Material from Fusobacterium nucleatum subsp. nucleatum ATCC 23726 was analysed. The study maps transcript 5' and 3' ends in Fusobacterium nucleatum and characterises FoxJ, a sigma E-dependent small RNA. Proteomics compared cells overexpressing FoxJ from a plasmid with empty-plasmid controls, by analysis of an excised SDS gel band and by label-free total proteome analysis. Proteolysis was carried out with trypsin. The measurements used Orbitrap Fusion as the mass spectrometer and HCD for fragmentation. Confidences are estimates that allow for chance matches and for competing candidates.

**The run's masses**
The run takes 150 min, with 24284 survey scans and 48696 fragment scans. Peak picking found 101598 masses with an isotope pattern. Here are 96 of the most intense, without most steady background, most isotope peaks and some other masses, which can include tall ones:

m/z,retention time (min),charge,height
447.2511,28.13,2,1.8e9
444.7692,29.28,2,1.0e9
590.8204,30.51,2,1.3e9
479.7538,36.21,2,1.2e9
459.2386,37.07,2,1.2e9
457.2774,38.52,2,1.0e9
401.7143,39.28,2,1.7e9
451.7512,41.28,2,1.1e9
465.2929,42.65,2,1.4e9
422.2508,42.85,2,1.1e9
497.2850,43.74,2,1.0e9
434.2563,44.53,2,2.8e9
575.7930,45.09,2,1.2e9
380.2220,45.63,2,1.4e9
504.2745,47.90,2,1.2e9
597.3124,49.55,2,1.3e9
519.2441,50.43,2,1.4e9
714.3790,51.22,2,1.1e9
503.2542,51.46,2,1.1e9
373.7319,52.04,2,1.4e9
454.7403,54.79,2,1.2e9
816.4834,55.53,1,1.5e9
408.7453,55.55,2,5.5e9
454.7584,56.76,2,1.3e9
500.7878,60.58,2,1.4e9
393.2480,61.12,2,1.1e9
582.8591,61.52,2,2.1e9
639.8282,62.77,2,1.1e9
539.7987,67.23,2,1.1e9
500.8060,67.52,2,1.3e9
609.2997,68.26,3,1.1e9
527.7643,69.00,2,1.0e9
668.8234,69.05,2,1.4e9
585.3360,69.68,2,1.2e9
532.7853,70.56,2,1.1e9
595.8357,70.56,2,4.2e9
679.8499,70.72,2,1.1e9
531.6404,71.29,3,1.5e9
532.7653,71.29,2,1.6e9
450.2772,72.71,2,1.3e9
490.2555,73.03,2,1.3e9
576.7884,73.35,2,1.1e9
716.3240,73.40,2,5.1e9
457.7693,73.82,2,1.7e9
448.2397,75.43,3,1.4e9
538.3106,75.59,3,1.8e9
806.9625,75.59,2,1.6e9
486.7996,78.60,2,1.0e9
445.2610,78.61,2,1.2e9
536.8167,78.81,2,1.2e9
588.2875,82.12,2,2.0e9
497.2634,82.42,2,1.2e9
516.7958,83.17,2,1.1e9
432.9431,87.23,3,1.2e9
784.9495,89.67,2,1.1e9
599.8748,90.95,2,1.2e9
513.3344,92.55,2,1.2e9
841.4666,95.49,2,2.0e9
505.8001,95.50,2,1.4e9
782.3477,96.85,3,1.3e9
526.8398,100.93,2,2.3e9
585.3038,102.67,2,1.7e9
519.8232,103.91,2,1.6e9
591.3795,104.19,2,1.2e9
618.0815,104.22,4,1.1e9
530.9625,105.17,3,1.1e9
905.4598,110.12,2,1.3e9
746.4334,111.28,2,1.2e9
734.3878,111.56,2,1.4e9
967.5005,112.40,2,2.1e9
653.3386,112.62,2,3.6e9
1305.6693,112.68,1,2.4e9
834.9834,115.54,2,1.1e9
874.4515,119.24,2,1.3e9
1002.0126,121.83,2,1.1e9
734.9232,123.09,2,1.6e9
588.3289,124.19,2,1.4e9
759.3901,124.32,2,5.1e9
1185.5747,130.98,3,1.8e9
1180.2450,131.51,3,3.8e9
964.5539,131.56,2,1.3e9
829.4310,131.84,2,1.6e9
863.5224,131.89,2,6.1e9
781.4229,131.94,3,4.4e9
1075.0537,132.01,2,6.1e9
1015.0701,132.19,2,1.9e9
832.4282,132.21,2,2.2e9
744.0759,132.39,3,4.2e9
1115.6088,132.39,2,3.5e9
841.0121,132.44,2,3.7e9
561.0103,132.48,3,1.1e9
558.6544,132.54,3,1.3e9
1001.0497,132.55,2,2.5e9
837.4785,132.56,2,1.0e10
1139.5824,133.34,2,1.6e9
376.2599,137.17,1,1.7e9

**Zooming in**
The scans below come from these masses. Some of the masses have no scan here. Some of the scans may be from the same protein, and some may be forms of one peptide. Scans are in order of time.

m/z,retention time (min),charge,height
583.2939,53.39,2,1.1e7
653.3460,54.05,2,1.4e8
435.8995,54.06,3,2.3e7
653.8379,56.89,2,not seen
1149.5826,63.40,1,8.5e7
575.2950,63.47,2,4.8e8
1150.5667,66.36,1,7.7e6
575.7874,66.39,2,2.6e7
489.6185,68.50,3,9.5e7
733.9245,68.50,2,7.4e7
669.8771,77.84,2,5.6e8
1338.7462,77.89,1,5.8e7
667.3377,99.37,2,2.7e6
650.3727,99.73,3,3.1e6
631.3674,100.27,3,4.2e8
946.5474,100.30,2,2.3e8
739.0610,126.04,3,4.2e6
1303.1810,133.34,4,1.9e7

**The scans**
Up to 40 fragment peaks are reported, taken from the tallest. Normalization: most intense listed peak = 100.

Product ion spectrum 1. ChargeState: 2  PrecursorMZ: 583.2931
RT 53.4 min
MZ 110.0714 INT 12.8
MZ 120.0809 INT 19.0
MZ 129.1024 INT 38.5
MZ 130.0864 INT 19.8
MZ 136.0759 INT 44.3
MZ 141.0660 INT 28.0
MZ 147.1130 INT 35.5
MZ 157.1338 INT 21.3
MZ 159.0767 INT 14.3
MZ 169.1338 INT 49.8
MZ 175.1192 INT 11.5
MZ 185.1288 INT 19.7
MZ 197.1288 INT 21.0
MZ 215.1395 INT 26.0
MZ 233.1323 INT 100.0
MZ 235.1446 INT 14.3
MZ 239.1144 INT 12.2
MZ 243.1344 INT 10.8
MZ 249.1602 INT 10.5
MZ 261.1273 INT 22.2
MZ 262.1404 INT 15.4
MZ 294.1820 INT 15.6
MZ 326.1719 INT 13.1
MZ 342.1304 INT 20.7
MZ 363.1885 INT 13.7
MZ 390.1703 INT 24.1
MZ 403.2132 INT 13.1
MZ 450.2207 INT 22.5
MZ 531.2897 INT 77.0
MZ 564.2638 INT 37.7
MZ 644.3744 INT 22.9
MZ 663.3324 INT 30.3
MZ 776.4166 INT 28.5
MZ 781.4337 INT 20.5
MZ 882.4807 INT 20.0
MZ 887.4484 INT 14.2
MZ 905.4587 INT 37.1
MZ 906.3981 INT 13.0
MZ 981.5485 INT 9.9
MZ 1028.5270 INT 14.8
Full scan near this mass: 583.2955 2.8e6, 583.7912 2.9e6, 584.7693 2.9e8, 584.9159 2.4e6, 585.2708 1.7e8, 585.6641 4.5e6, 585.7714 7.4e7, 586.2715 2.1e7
Peak identities: [(147.11, "y1 +K"), (262.14, "y2 +D"), (363.19, "y3 +T"), (450.22, "y4 +S"), (564.26, "y5 +N"), (663.33, "y6 +V"), (776.42, "y7 +L"), (905.46, "y8 +E"), (261.13, "b2 +M[+15.9949]I"), (390.17, "b3 +E"), (129.10, "y1-H2O"), (130.09, "y1-NH3"), (887.45, "y8-H2O"), (197.13, "b2-CH4SO"), (326.17, "b3-CH4SO"), (233.13, "a2"), (215.14, "IE-CO internal"), (243.13, "IE internal")]
What it could be: {"M[+15.9949]IELVNSTDK": "high"}
Source protein: Small ribosomal subunit protein uS10 (rpsJ, Q8RIF4)

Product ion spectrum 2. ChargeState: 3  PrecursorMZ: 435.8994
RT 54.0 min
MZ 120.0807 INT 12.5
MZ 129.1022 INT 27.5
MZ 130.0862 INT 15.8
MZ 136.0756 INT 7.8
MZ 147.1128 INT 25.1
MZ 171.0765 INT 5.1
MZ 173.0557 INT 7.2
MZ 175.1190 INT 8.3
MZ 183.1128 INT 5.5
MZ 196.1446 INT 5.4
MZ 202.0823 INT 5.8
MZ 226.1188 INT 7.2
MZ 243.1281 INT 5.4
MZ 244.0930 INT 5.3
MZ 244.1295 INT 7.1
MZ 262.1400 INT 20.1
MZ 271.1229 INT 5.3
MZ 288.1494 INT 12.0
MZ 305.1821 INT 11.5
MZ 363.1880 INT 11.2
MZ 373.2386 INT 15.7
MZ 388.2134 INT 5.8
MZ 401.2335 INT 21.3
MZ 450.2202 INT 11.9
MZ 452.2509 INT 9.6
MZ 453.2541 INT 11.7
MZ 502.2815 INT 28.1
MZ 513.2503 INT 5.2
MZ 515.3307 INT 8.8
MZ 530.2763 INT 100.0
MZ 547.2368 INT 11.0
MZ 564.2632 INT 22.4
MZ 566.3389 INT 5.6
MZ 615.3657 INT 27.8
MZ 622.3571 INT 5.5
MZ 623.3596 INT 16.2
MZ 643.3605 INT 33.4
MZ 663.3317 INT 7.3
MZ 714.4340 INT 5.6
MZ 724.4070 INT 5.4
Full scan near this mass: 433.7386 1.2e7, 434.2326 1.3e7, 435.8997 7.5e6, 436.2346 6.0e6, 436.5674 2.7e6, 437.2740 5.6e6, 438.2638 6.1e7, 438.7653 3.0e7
Relative to scan 1, the neutral mass is about 140.10 Da heavier. Shared peaks include scan 1's y1, y2, y3, y4, y5 and y6. Moved by the same mass: that scan's b2 to 401.23 (b3 here), b3 to 530.28 (b4 here).
Peak identities: [(147.11, "y1 +K"), (262.14, "y2 +D"), (363.19, "y3 +T"), (450.22, "y4 +S"), (564.26, "y5 +N"), (663.33, "y6 +V"), (288.15, "b2 +RM"), (401.23, "b3 +I"), (530.28, "b4 +E"), (643.36, "b5 +L"), (129.10, "y1-H2O"), (130.09, "y1-NH3"), (244.13, "y2-H2O"), (547.24, "y5-NH3"), (271.12, "b2-NH3"), (513.25, "b4-NH3"), (373.24, "a3"), (502.28, "a4"), (615.37, "a5"), (202.08, "NS internal")]
What it could be: {"RMIELVNSTDK": "high"}
Source protein: Small ribosomal subunit protein uS10 (rpsJ, Q8RIF4)

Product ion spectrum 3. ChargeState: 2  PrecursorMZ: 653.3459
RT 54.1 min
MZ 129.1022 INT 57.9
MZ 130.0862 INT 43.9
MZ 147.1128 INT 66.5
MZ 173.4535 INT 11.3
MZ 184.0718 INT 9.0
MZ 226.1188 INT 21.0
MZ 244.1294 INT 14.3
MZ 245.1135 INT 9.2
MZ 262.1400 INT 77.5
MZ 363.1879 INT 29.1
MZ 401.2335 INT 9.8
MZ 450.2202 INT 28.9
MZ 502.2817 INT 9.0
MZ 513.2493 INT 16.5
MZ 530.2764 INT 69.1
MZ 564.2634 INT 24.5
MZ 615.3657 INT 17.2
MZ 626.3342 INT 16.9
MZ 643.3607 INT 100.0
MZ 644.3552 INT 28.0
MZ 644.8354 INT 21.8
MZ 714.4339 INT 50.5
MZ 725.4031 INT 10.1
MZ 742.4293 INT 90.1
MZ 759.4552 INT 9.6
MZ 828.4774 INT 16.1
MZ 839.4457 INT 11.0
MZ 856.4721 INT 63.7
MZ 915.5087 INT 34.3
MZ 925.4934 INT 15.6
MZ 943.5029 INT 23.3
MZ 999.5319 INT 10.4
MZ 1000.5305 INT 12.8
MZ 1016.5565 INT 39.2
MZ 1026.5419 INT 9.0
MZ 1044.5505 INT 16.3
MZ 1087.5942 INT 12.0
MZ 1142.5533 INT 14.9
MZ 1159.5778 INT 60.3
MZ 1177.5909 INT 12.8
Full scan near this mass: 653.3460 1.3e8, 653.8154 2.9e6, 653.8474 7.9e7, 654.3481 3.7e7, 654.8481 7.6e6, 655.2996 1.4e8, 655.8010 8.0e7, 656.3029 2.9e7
The same neutral mass as scan 2, at another charge and at about the same time. Recurring here: that scan's b3, b4, b5, y1, y2, y3, y4 and y5.
Peak identities: [(147.11, "y1 +K"), (262.14, "y2 +D"), (363.19, "y3 +T"), (450.22, "y4 +S"), (564.26, "y5 +N"), (401.23, "b3 +RMI"), (530.28, "b4 +E"), (643.36, "b5 +L"), (742.43, "b6 +V"), (856.47, "b7 +N"), (943.50, "b8 +S"), (1044.55, "b9 +T"), (1159.58, "b10 +D"), (129.10, "y1-H2O"), (130.09, "y1-NH3"), (244.13, "y2-H2O"), (245.11, "y2-NH3"), (1000.53, "y9-H2O"), (513.25, "b4-NH3"), (626.33, "b5-NH3"), (725.40, "b6-NH3"), (839.45, "b7-NH3"), (925.49, "b8-H2O"), (1026.54, "b9-H2O"), (1142.55, "b10-NH3"), (502.28, "a4"), (615.37, "a5"), (714.43, "a6"), (828.48, "a7"), (915.51, "a8"), (1016.56, "a9"), (644.84, "precursor-NH3(2+)")]
What it could be: {"RMIELVNSTDK": "high"}
Source protein: Small ribosomal subunit protein uS10 (rpsJ, Q8RIF4)

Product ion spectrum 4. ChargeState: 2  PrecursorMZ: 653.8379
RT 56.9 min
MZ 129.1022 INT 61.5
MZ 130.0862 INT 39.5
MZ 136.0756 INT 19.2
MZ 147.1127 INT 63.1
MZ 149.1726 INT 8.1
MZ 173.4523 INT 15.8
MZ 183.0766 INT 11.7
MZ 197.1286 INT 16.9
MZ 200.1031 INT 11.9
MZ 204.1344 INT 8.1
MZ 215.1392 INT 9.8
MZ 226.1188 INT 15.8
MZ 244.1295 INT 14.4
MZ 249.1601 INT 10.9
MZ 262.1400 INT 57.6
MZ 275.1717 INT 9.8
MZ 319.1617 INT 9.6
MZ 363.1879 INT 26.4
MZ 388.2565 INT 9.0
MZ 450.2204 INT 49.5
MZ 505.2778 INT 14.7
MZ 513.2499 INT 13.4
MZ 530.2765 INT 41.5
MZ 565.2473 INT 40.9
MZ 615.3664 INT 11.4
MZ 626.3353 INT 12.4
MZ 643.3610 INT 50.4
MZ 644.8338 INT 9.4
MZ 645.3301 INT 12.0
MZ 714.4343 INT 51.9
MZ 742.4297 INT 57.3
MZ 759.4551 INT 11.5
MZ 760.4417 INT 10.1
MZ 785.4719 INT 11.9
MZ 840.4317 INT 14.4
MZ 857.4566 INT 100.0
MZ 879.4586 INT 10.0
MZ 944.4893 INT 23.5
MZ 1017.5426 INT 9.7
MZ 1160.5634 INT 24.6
Relative to scan 3, the neutral mass is about 0.98 Da heavier. Shared peaks include scan 3's b4, b5, b6, y1, y2, y3 and y4. Moved by the same mass: that scan's b7 to 857.46, b8 to 944.49, b10 to 1160.56, y5 to 565.25.
Peak identities: [(147.11, "y1 +K"), (262.14, "y2 +D"), (363.19, "y3 +T"), (450.22, "y4 +S"), (565.25, "y5 +N[+0.9840]"), (530.28, "b4"), (643.36, "b5 +L"), (742.43, "b6 +V"), (857.46, "b7 +N[+0.9840]"), (944.49, "b8 +S"), (1160.56, "b10 +TD"), (129.10, "y1-H2O"), (130.09, "y1-NH3"), (244.13, "y2-H2O"), (513.25, "b4-NH3"), (626.34, "b5-NH3"), (840.43, "b7-NH3"), (615.37, "a5"), (714.43, "a6"), (644.83, "precursor-H2O(2+)"), (645.33, "precursor-NH3(2+)")]
What it could be: {"RMIELVN[+0.9840]STDK": "high"}
Source protein: Small ribosomal subunit protein uS10 (rpsJ, Q8RIF4)

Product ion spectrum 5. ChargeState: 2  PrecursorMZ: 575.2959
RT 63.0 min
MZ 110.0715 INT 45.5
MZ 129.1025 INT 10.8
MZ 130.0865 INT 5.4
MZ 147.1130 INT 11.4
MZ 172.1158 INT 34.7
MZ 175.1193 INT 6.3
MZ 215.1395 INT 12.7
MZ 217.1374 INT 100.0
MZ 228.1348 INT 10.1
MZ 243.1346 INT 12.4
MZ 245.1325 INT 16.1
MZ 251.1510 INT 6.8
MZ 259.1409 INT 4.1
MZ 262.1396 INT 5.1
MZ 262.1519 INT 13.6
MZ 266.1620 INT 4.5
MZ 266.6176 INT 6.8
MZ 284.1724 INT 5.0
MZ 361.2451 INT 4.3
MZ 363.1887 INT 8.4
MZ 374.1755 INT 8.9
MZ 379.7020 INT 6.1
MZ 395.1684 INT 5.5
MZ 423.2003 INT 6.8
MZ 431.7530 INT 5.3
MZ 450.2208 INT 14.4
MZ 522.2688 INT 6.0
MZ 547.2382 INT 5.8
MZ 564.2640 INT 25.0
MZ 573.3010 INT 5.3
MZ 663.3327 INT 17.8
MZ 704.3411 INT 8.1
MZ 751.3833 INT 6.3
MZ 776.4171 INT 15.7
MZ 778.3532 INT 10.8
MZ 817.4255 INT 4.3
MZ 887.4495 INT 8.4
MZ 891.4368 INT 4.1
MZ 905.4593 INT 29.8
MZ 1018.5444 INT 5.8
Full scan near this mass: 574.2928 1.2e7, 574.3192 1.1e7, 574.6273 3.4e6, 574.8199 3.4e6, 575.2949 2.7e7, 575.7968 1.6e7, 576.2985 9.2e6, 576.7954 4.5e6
Against scan 1, this peptide measures about 15.99 Da lighter. The peaks in common include scan 1's y1, y2, y3, y4, y5, y6, y7 and y8. Shifted by that mass: scan 1's b2 to 245.13, b3 to 374.18.
Peak identities: [(147.11, "y1 +K"), (262.14, "y2 +D"), (363.19, "y3 +T"), (450.22, "y4 +S"), (564.26, "y5 +N"), (663.33, "y6 +V"), (776.42, "y7 +L"), (905.46, "y8 +E"), (1018.54, "y9 +I"), (245.13, "b2 +MI"), (374.18, "b3 +E"), (129.10, "y1-H2O"), (130.09, "y1-NH3"), (547.24, "y5-NH3"), (887.45, "y8-H2O"), (217.14, "a2"), (215.14, "IE-CO internal"), (243.13, "IE internal")]
What it could be: {"MIELVNSTDK": "high"}
Source protein: Small ribosomal subunit protein uS10 (rpsJ, Q8RIF4)

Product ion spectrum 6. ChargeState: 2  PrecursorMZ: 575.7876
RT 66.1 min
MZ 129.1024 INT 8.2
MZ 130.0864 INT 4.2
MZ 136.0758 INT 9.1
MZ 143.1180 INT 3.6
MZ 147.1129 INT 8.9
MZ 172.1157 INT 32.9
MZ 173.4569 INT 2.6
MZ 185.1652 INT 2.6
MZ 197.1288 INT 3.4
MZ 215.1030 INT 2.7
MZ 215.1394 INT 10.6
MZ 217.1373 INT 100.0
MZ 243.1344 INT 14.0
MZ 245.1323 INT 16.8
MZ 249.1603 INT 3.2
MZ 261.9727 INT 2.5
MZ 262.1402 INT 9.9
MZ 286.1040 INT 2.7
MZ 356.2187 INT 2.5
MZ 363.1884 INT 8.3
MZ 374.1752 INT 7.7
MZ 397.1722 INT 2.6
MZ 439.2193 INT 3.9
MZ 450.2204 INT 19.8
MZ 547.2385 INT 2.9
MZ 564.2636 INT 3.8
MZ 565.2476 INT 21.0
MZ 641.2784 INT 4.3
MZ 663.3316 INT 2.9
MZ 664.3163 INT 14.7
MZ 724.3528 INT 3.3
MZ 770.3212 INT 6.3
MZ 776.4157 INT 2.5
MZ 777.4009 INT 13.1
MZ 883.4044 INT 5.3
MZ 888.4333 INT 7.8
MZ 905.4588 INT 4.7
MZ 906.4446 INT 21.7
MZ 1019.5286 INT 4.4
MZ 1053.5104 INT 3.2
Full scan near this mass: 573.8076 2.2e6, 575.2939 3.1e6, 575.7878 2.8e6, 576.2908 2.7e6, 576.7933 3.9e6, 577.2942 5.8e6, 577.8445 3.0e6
Relative to scan 5, the neutral mass is about 0.98 Da heavier. The peaks in common include scan 5's b2, b3, y1, y2, y3 and y4. Shifted by that mass: that scan's y5 to 565.25, y6 to 664.32, y7 to 777.40, y8 to 906.44, y9 to 1019.53.
Peak identities: [(147.11, "y1 +K"), (262.14, "y2 +D"), (363.19, "y3 +T"), (450.22, "y4 +S"), (565.25, "y5 +N[+0.9840]"), (664.32, "y6 +V"), (777.40, "y7 +L"), (906.44, "y8 +E"), (1019.53, "y9 +I"), (245.13, "b2 +MI"), (374.18, "b3 +E"), (129.10, "y1-H2O"), (130.09, "y1-NH3"), (547.24, "y5-H2O"), (888.43, "y8-H2O"), (217.14, "a2"), (215.10, "VN[+0.9840] internal"), (215.14, "IE-CO internal"), (243.13, "IE internal"), (356.22, "IEL internal")]
What it could be: {"MIELVN[+0.9840]STDK": "high"}
Source protein: Small ribosomal subunit protein uS10 (rpsJ, Q8RIF4)

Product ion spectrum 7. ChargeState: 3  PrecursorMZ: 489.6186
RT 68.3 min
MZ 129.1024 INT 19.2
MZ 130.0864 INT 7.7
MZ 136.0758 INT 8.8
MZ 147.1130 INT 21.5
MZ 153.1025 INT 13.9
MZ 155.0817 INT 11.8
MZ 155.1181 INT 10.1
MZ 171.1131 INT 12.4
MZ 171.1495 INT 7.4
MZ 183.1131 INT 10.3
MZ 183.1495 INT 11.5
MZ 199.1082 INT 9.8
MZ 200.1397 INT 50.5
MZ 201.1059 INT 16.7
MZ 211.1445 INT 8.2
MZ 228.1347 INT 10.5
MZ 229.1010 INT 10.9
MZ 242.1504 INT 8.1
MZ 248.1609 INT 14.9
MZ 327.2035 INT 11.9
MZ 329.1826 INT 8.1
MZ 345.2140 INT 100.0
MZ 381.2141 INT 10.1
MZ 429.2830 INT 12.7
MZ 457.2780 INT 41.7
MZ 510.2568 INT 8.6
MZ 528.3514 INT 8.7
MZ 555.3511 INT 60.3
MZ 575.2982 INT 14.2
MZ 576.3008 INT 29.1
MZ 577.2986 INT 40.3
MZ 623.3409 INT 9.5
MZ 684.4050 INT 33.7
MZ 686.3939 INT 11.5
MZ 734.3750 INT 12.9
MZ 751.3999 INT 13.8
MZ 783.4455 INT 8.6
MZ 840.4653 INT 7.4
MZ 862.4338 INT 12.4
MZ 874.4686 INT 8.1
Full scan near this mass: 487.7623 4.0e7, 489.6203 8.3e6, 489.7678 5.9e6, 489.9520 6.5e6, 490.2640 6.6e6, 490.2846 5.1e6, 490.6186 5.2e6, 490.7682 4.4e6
Peak identities: [(147.11, "y1 +K"), (248.16, "y2 +T"), (345.21, "y3 +P"), (555.35, "y5 +PL"), (686.39, "y6 +M"), (783.45, "y7 +P"), (840.47, "y8 +G"), (457.28, "b5"), (684.41, "b8 +VAG"), (129.10, "y1-H2O"), (130.09, "y1-NH3"), (327.20, "y3-H2O"), (199.11, "b2-NH3"), (429.28, "a5"), (155.08, "GP internal"), (171.11, "VA internal"), (183.15, "PL-CO internal"), (201.11, "PM-CO internal"), (211.14, "PL internal"), (228.13, "VAG internal"), (229.10, "PM internal"), (242.15, "GAI internal"), (329.18, "SGAI internal")]
What it could be: {"KSGAIVAGPMPLPTK": "high"}
Source protein: Small ribosomal subunit protein uS10 (rpsJ, Q8RIF4)

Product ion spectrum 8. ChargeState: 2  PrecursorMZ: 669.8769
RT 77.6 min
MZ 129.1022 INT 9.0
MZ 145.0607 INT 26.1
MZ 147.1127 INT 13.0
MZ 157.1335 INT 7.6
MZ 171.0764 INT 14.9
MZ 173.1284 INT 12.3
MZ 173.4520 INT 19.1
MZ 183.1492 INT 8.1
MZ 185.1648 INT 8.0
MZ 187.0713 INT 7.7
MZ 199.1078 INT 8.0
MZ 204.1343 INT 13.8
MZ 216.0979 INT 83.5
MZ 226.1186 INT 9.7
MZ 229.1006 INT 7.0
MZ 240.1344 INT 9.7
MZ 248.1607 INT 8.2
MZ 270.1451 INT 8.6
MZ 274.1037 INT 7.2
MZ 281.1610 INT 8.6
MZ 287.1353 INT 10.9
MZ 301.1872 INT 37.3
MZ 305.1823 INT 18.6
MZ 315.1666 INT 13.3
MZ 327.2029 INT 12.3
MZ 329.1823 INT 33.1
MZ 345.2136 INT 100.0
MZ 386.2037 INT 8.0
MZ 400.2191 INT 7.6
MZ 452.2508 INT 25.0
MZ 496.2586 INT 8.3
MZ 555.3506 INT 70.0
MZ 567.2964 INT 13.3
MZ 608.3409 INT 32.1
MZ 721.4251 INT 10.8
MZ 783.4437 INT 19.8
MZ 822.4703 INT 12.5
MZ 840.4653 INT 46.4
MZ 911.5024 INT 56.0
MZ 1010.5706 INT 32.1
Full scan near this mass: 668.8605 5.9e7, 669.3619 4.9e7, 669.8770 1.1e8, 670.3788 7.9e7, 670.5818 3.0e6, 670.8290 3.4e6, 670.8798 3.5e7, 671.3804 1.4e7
Against scan 7, the neutral mass is about 128.09 Da lighter. Recurring here: that scan's y1, y2, y3, y5, y7 and y8. Moved by the same mass: that scan's b5 to 329.18 (b4 here).
Peak identities: [(147.11, "y1 +K"), (248.16, "y2 +T"), (345.21, "y3 +P"), (555.35, "y5 +PL"), (783.44, "y7 +PM"), (840.47, "y8 +G"), (911.50, "y9 +A"), (1010.57, "y10 +V"), (145.06, "b2 +SG"), (216.10, "b3 +A"), (329.18, "b4 +I"), (129.10, "y1-H2O"), (327.20, "y3-H2O"), (301.19, "a4"), (199.11, "PT internal"), (226.12, "AGP internal"), (229.10, "PM internal")]
What it could be: {"SGAIVAGPMPLPTK": "high"}
Source protein: Small ribosomal subunit protein uS10 (rpsJ, Q8RIF4)

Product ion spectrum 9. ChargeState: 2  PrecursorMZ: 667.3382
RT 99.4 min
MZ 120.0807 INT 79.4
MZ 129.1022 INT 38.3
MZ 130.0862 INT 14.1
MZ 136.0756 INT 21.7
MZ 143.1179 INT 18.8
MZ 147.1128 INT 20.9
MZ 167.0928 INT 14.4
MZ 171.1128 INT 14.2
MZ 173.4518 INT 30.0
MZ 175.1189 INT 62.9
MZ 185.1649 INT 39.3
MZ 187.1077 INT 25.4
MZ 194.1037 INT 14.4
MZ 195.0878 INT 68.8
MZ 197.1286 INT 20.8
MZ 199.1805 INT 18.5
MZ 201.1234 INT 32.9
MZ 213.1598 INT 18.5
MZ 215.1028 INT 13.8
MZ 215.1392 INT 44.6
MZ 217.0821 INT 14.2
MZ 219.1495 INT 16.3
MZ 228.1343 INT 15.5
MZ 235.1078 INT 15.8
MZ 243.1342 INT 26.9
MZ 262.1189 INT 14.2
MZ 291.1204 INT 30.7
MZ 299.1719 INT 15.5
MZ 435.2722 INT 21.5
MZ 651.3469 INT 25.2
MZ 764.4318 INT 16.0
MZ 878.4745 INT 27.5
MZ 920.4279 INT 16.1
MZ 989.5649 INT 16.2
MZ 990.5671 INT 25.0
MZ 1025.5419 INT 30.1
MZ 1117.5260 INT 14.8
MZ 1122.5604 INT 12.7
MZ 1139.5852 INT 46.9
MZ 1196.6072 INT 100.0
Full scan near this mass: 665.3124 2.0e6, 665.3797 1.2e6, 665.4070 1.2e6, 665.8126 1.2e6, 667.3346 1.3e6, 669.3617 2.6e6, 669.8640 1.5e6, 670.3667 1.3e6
Peak identities: [(175.12, "y1 +R"), (435.27, "y3 +LF"), (651.35, "y5 +SE"), (764.43, "y6 +I"), (878.47, "y7 +N"), (1025.54, "y8 +F"), (1139.59, "y9 +N"), (1196.61, "y10 +G"), (195.09, "b2 +HG"), (1122.56, "y9-NH3"), (291.12, "b3-H2O"), (167.09, "a2"), (201.12, "IS internal"), (215.14, "EL-CO internal"), (217.08, "SE internal"), (228.13, "NI internal"), (243.13, "EL internal"), (262.12, "NF internal"), (120.08, "Imm-F")]
What it could be: {"HGNFNISELFR": "high"}
Source protein: Methyltransferase domain protein (HMPREF0397_0590, D5RBK5)

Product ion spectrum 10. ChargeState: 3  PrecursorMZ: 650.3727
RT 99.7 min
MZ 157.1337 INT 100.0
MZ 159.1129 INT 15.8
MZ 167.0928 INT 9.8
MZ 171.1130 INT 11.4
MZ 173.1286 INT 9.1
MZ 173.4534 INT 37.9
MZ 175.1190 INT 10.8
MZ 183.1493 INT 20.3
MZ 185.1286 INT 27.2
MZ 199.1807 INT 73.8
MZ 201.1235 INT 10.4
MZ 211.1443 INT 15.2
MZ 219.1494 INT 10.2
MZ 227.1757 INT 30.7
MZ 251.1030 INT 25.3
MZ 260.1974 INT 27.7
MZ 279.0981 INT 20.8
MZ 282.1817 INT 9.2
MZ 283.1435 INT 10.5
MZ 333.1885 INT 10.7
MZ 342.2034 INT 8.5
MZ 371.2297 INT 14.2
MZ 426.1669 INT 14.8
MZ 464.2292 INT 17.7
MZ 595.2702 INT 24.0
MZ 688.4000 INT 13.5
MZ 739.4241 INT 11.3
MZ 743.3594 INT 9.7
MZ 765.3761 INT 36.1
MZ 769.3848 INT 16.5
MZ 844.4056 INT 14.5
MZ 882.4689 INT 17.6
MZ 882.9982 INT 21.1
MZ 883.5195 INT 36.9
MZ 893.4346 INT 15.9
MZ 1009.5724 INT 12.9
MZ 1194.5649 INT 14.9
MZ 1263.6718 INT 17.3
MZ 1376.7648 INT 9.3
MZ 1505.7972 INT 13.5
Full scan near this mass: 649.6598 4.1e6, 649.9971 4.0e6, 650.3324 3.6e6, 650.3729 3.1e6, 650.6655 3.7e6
Peak identities: [(260.20, "y2 +IK"), (883.52, "y9"), (739.42, "y14(2+)"), (883.00, "y17(2+) +SSL"), (185.13, "b2 +AI"), (371.23, "y3-H2O"), (157.13, "a2"), (282.18, "LPA internal")]
What it could be: {"AISSLTSVH[+57.0215]LPAGVGIEIK": "very low"}
Source protein: Small ribosomal subunit protein uS10 (rpsJ, Q8RIF4), if the peptide is right

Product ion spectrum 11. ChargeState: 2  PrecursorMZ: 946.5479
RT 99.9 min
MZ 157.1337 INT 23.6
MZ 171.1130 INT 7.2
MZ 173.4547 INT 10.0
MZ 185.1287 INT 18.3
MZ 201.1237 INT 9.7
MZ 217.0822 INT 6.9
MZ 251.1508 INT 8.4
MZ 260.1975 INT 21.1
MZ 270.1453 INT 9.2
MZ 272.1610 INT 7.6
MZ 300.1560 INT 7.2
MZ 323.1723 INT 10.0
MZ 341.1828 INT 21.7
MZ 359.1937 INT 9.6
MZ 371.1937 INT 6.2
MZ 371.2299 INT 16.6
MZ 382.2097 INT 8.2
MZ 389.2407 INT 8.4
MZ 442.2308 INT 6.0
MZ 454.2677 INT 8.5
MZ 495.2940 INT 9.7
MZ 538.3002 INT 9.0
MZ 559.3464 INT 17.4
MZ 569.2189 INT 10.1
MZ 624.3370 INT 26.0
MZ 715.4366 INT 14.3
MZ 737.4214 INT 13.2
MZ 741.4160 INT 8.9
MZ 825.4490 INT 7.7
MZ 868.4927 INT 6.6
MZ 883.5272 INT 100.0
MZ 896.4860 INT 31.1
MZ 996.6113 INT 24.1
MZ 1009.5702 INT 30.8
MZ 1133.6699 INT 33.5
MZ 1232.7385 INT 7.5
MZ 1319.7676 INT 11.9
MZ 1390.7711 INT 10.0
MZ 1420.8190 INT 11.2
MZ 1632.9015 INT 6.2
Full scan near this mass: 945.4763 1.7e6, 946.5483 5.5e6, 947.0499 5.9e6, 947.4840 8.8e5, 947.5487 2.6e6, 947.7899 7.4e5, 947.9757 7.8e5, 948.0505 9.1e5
Peak identities: [(260.20, "y2 +IK"), (389.24, "y3 +E"), (559.35, "y5 +GI"), (715.44, "y7 +GV"), (883.53, "y9 +PA"), (996.61, "y10 +L"), (1133.67, "y11 +H"), (1232.74, "y12 +V"), (1319.77, "y13 +S"), (1420.82, "y14 +T"), (185.13, "b2 +AI"), (272.16, "b3 +S"), (359.19, "b4 +S"), (896.49, "b9"), (1009.57, "b10 +L"), (1390.77, "b15"), (1632.90, "b17 +IE"), (371.23, "y3-H2O"), (341.18, "b4-H2O"), (454.27, "b5-H2O"), (741.42, "b8-H2O"), (157.13, "a2"), (868.49, "a9"), (171.11, "GI internal"), (201.12, "IS internal"), (251.15, "HL internal"), (300.16, "GIE internal"), (382.21, "PAGVG internal"), (495.29, "PAGVGI internal")]
What it could be: {"AISSLTSVHLPAGVGIEIK": "high"}
Source protein: Small ribosomal subunit protein uS10 (rpsJ, Q8RIF4)

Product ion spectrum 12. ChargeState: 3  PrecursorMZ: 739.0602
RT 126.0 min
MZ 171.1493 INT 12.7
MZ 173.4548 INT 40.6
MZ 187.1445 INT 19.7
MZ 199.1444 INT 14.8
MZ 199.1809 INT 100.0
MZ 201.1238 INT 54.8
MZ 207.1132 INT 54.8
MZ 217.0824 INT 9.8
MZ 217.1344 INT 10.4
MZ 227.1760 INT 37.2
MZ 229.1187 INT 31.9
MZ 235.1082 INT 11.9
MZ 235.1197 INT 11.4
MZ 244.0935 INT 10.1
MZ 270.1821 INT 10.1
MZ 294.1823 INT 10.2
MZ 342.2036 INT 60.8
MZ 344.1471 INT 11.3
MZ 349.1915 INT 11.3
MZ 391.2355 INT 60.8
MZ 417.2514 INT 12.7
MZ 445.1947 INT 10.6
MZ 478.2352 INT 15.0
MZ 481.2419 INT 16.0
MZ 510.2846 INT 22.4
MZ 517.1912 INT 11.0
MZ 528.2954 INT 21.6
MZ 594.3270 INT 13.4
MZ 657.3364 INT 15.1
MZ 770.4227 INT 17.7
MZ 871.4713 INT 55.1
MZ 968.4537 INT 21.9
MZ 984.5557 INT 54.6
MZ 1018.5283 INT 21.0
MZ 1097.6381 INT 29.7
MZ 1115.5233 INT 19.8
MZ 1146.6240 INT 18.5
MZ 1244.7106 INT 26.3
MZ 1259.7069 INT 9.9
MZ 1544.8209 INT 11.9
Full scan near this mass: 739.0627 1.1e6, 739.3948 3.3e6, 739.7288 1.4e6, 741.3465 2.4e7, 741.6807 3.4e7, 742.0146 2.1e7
Peak identities: [(294.18, "y2 +FK"), (391.24, "y3 +P"), (528.30, "y4 +H"), (657.34, "y5 +E"), (770.42, "y6 +L"), (871.47, "y7 +T"), (984.56, "y8 +L"), (1097.64, "y9 +L"), (1244.71, "y10 +F"), (1544.82, "y14"), (227.18, "b2 +LL"), (342.20, "b3 +D"), (510.28, "y4-H2O"), (199.18, "a2"), (201.12, "LD-CO internal"), (217.08, "DT internal"), (229.12, "LD internal"), (235.12, "HP internal"), (244.09, "GGE internal"), (344.15, "DID internal"), (445.19, "DIDT internal"), (481.24, "TLEH internal")]
What it could be: {"LLDIDTGGGEFLLTLEHPFK": "high"}
Source protein: Methyltransferase domain protein (HMPREF0397_0590, D5RBK5)

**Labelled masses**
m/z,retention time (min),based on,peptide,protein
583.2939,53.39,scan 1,M[+15.9949]IELVNSTDK,rpsJ
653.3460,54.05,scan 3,RMIELVNSTDK,rpsJ
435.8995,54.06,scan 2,RMIELVNSTDK,rpsJ
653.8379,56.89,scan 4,RMIELVN[+0.9840]STDK,rpsJ
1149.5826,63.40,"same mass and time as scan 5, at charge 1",MIELVNSTDK,rpsJ
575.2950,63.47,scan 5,MIELVNSTDK,rpsJ
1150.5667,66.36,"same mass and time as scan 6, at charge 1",MIELVN[+0.9840]STDK,rpsJ
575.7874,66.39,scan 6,MIELVN[+0.9840]STDK,rpsJ
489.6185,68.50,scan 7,KSGAIVAGPMPLPTK,rpsJ
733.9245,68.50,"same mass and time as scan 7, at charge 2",KSGAIVAGPMPLPTK,rpsJ
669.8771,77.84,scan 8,SGAIVAGPMPLPTK,rpsJ
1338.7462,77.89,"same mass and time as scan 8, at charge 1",SGAIVAGPMPLPTK,rpsJ
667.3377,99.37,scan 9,HGNFNISELFR,Methyltransferase domain protein (D5RBK5)
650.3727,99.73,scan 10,AISSLTSVH[+57.0215]LPAGVGIEIK (only a guess),"rpsJ, if the peptide is right"
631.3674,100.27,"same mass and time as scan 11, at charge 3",AISSLTSVHLPAGVGIEIK,rpsJ
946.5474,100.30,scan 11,AISSLTSVHLPAGVGIEIK,rpsJ
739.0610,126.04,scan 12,LLDIDTGGGEFLLTLEHPFK,Methyltransferase domain protein (D5RBK5)
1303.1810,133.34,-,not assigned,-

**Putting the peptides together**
- Scans 1, 2, 3, 4, 5, 6, 7, 8 and 11: 5 peptides of Small ribosomal subunit protein uS10 (rpsJ, Q8RIF4). These scans cover residues 31-45 and 72-101 of its 103 residues. Scan 10 may belong here too.
- Scans 9 and 12: 2 peptides of Methyltransferase domain protein (HMPREF0397_0590, D5RBK5). These scans cover residues 60-79 and 128-138 of its 257 residues.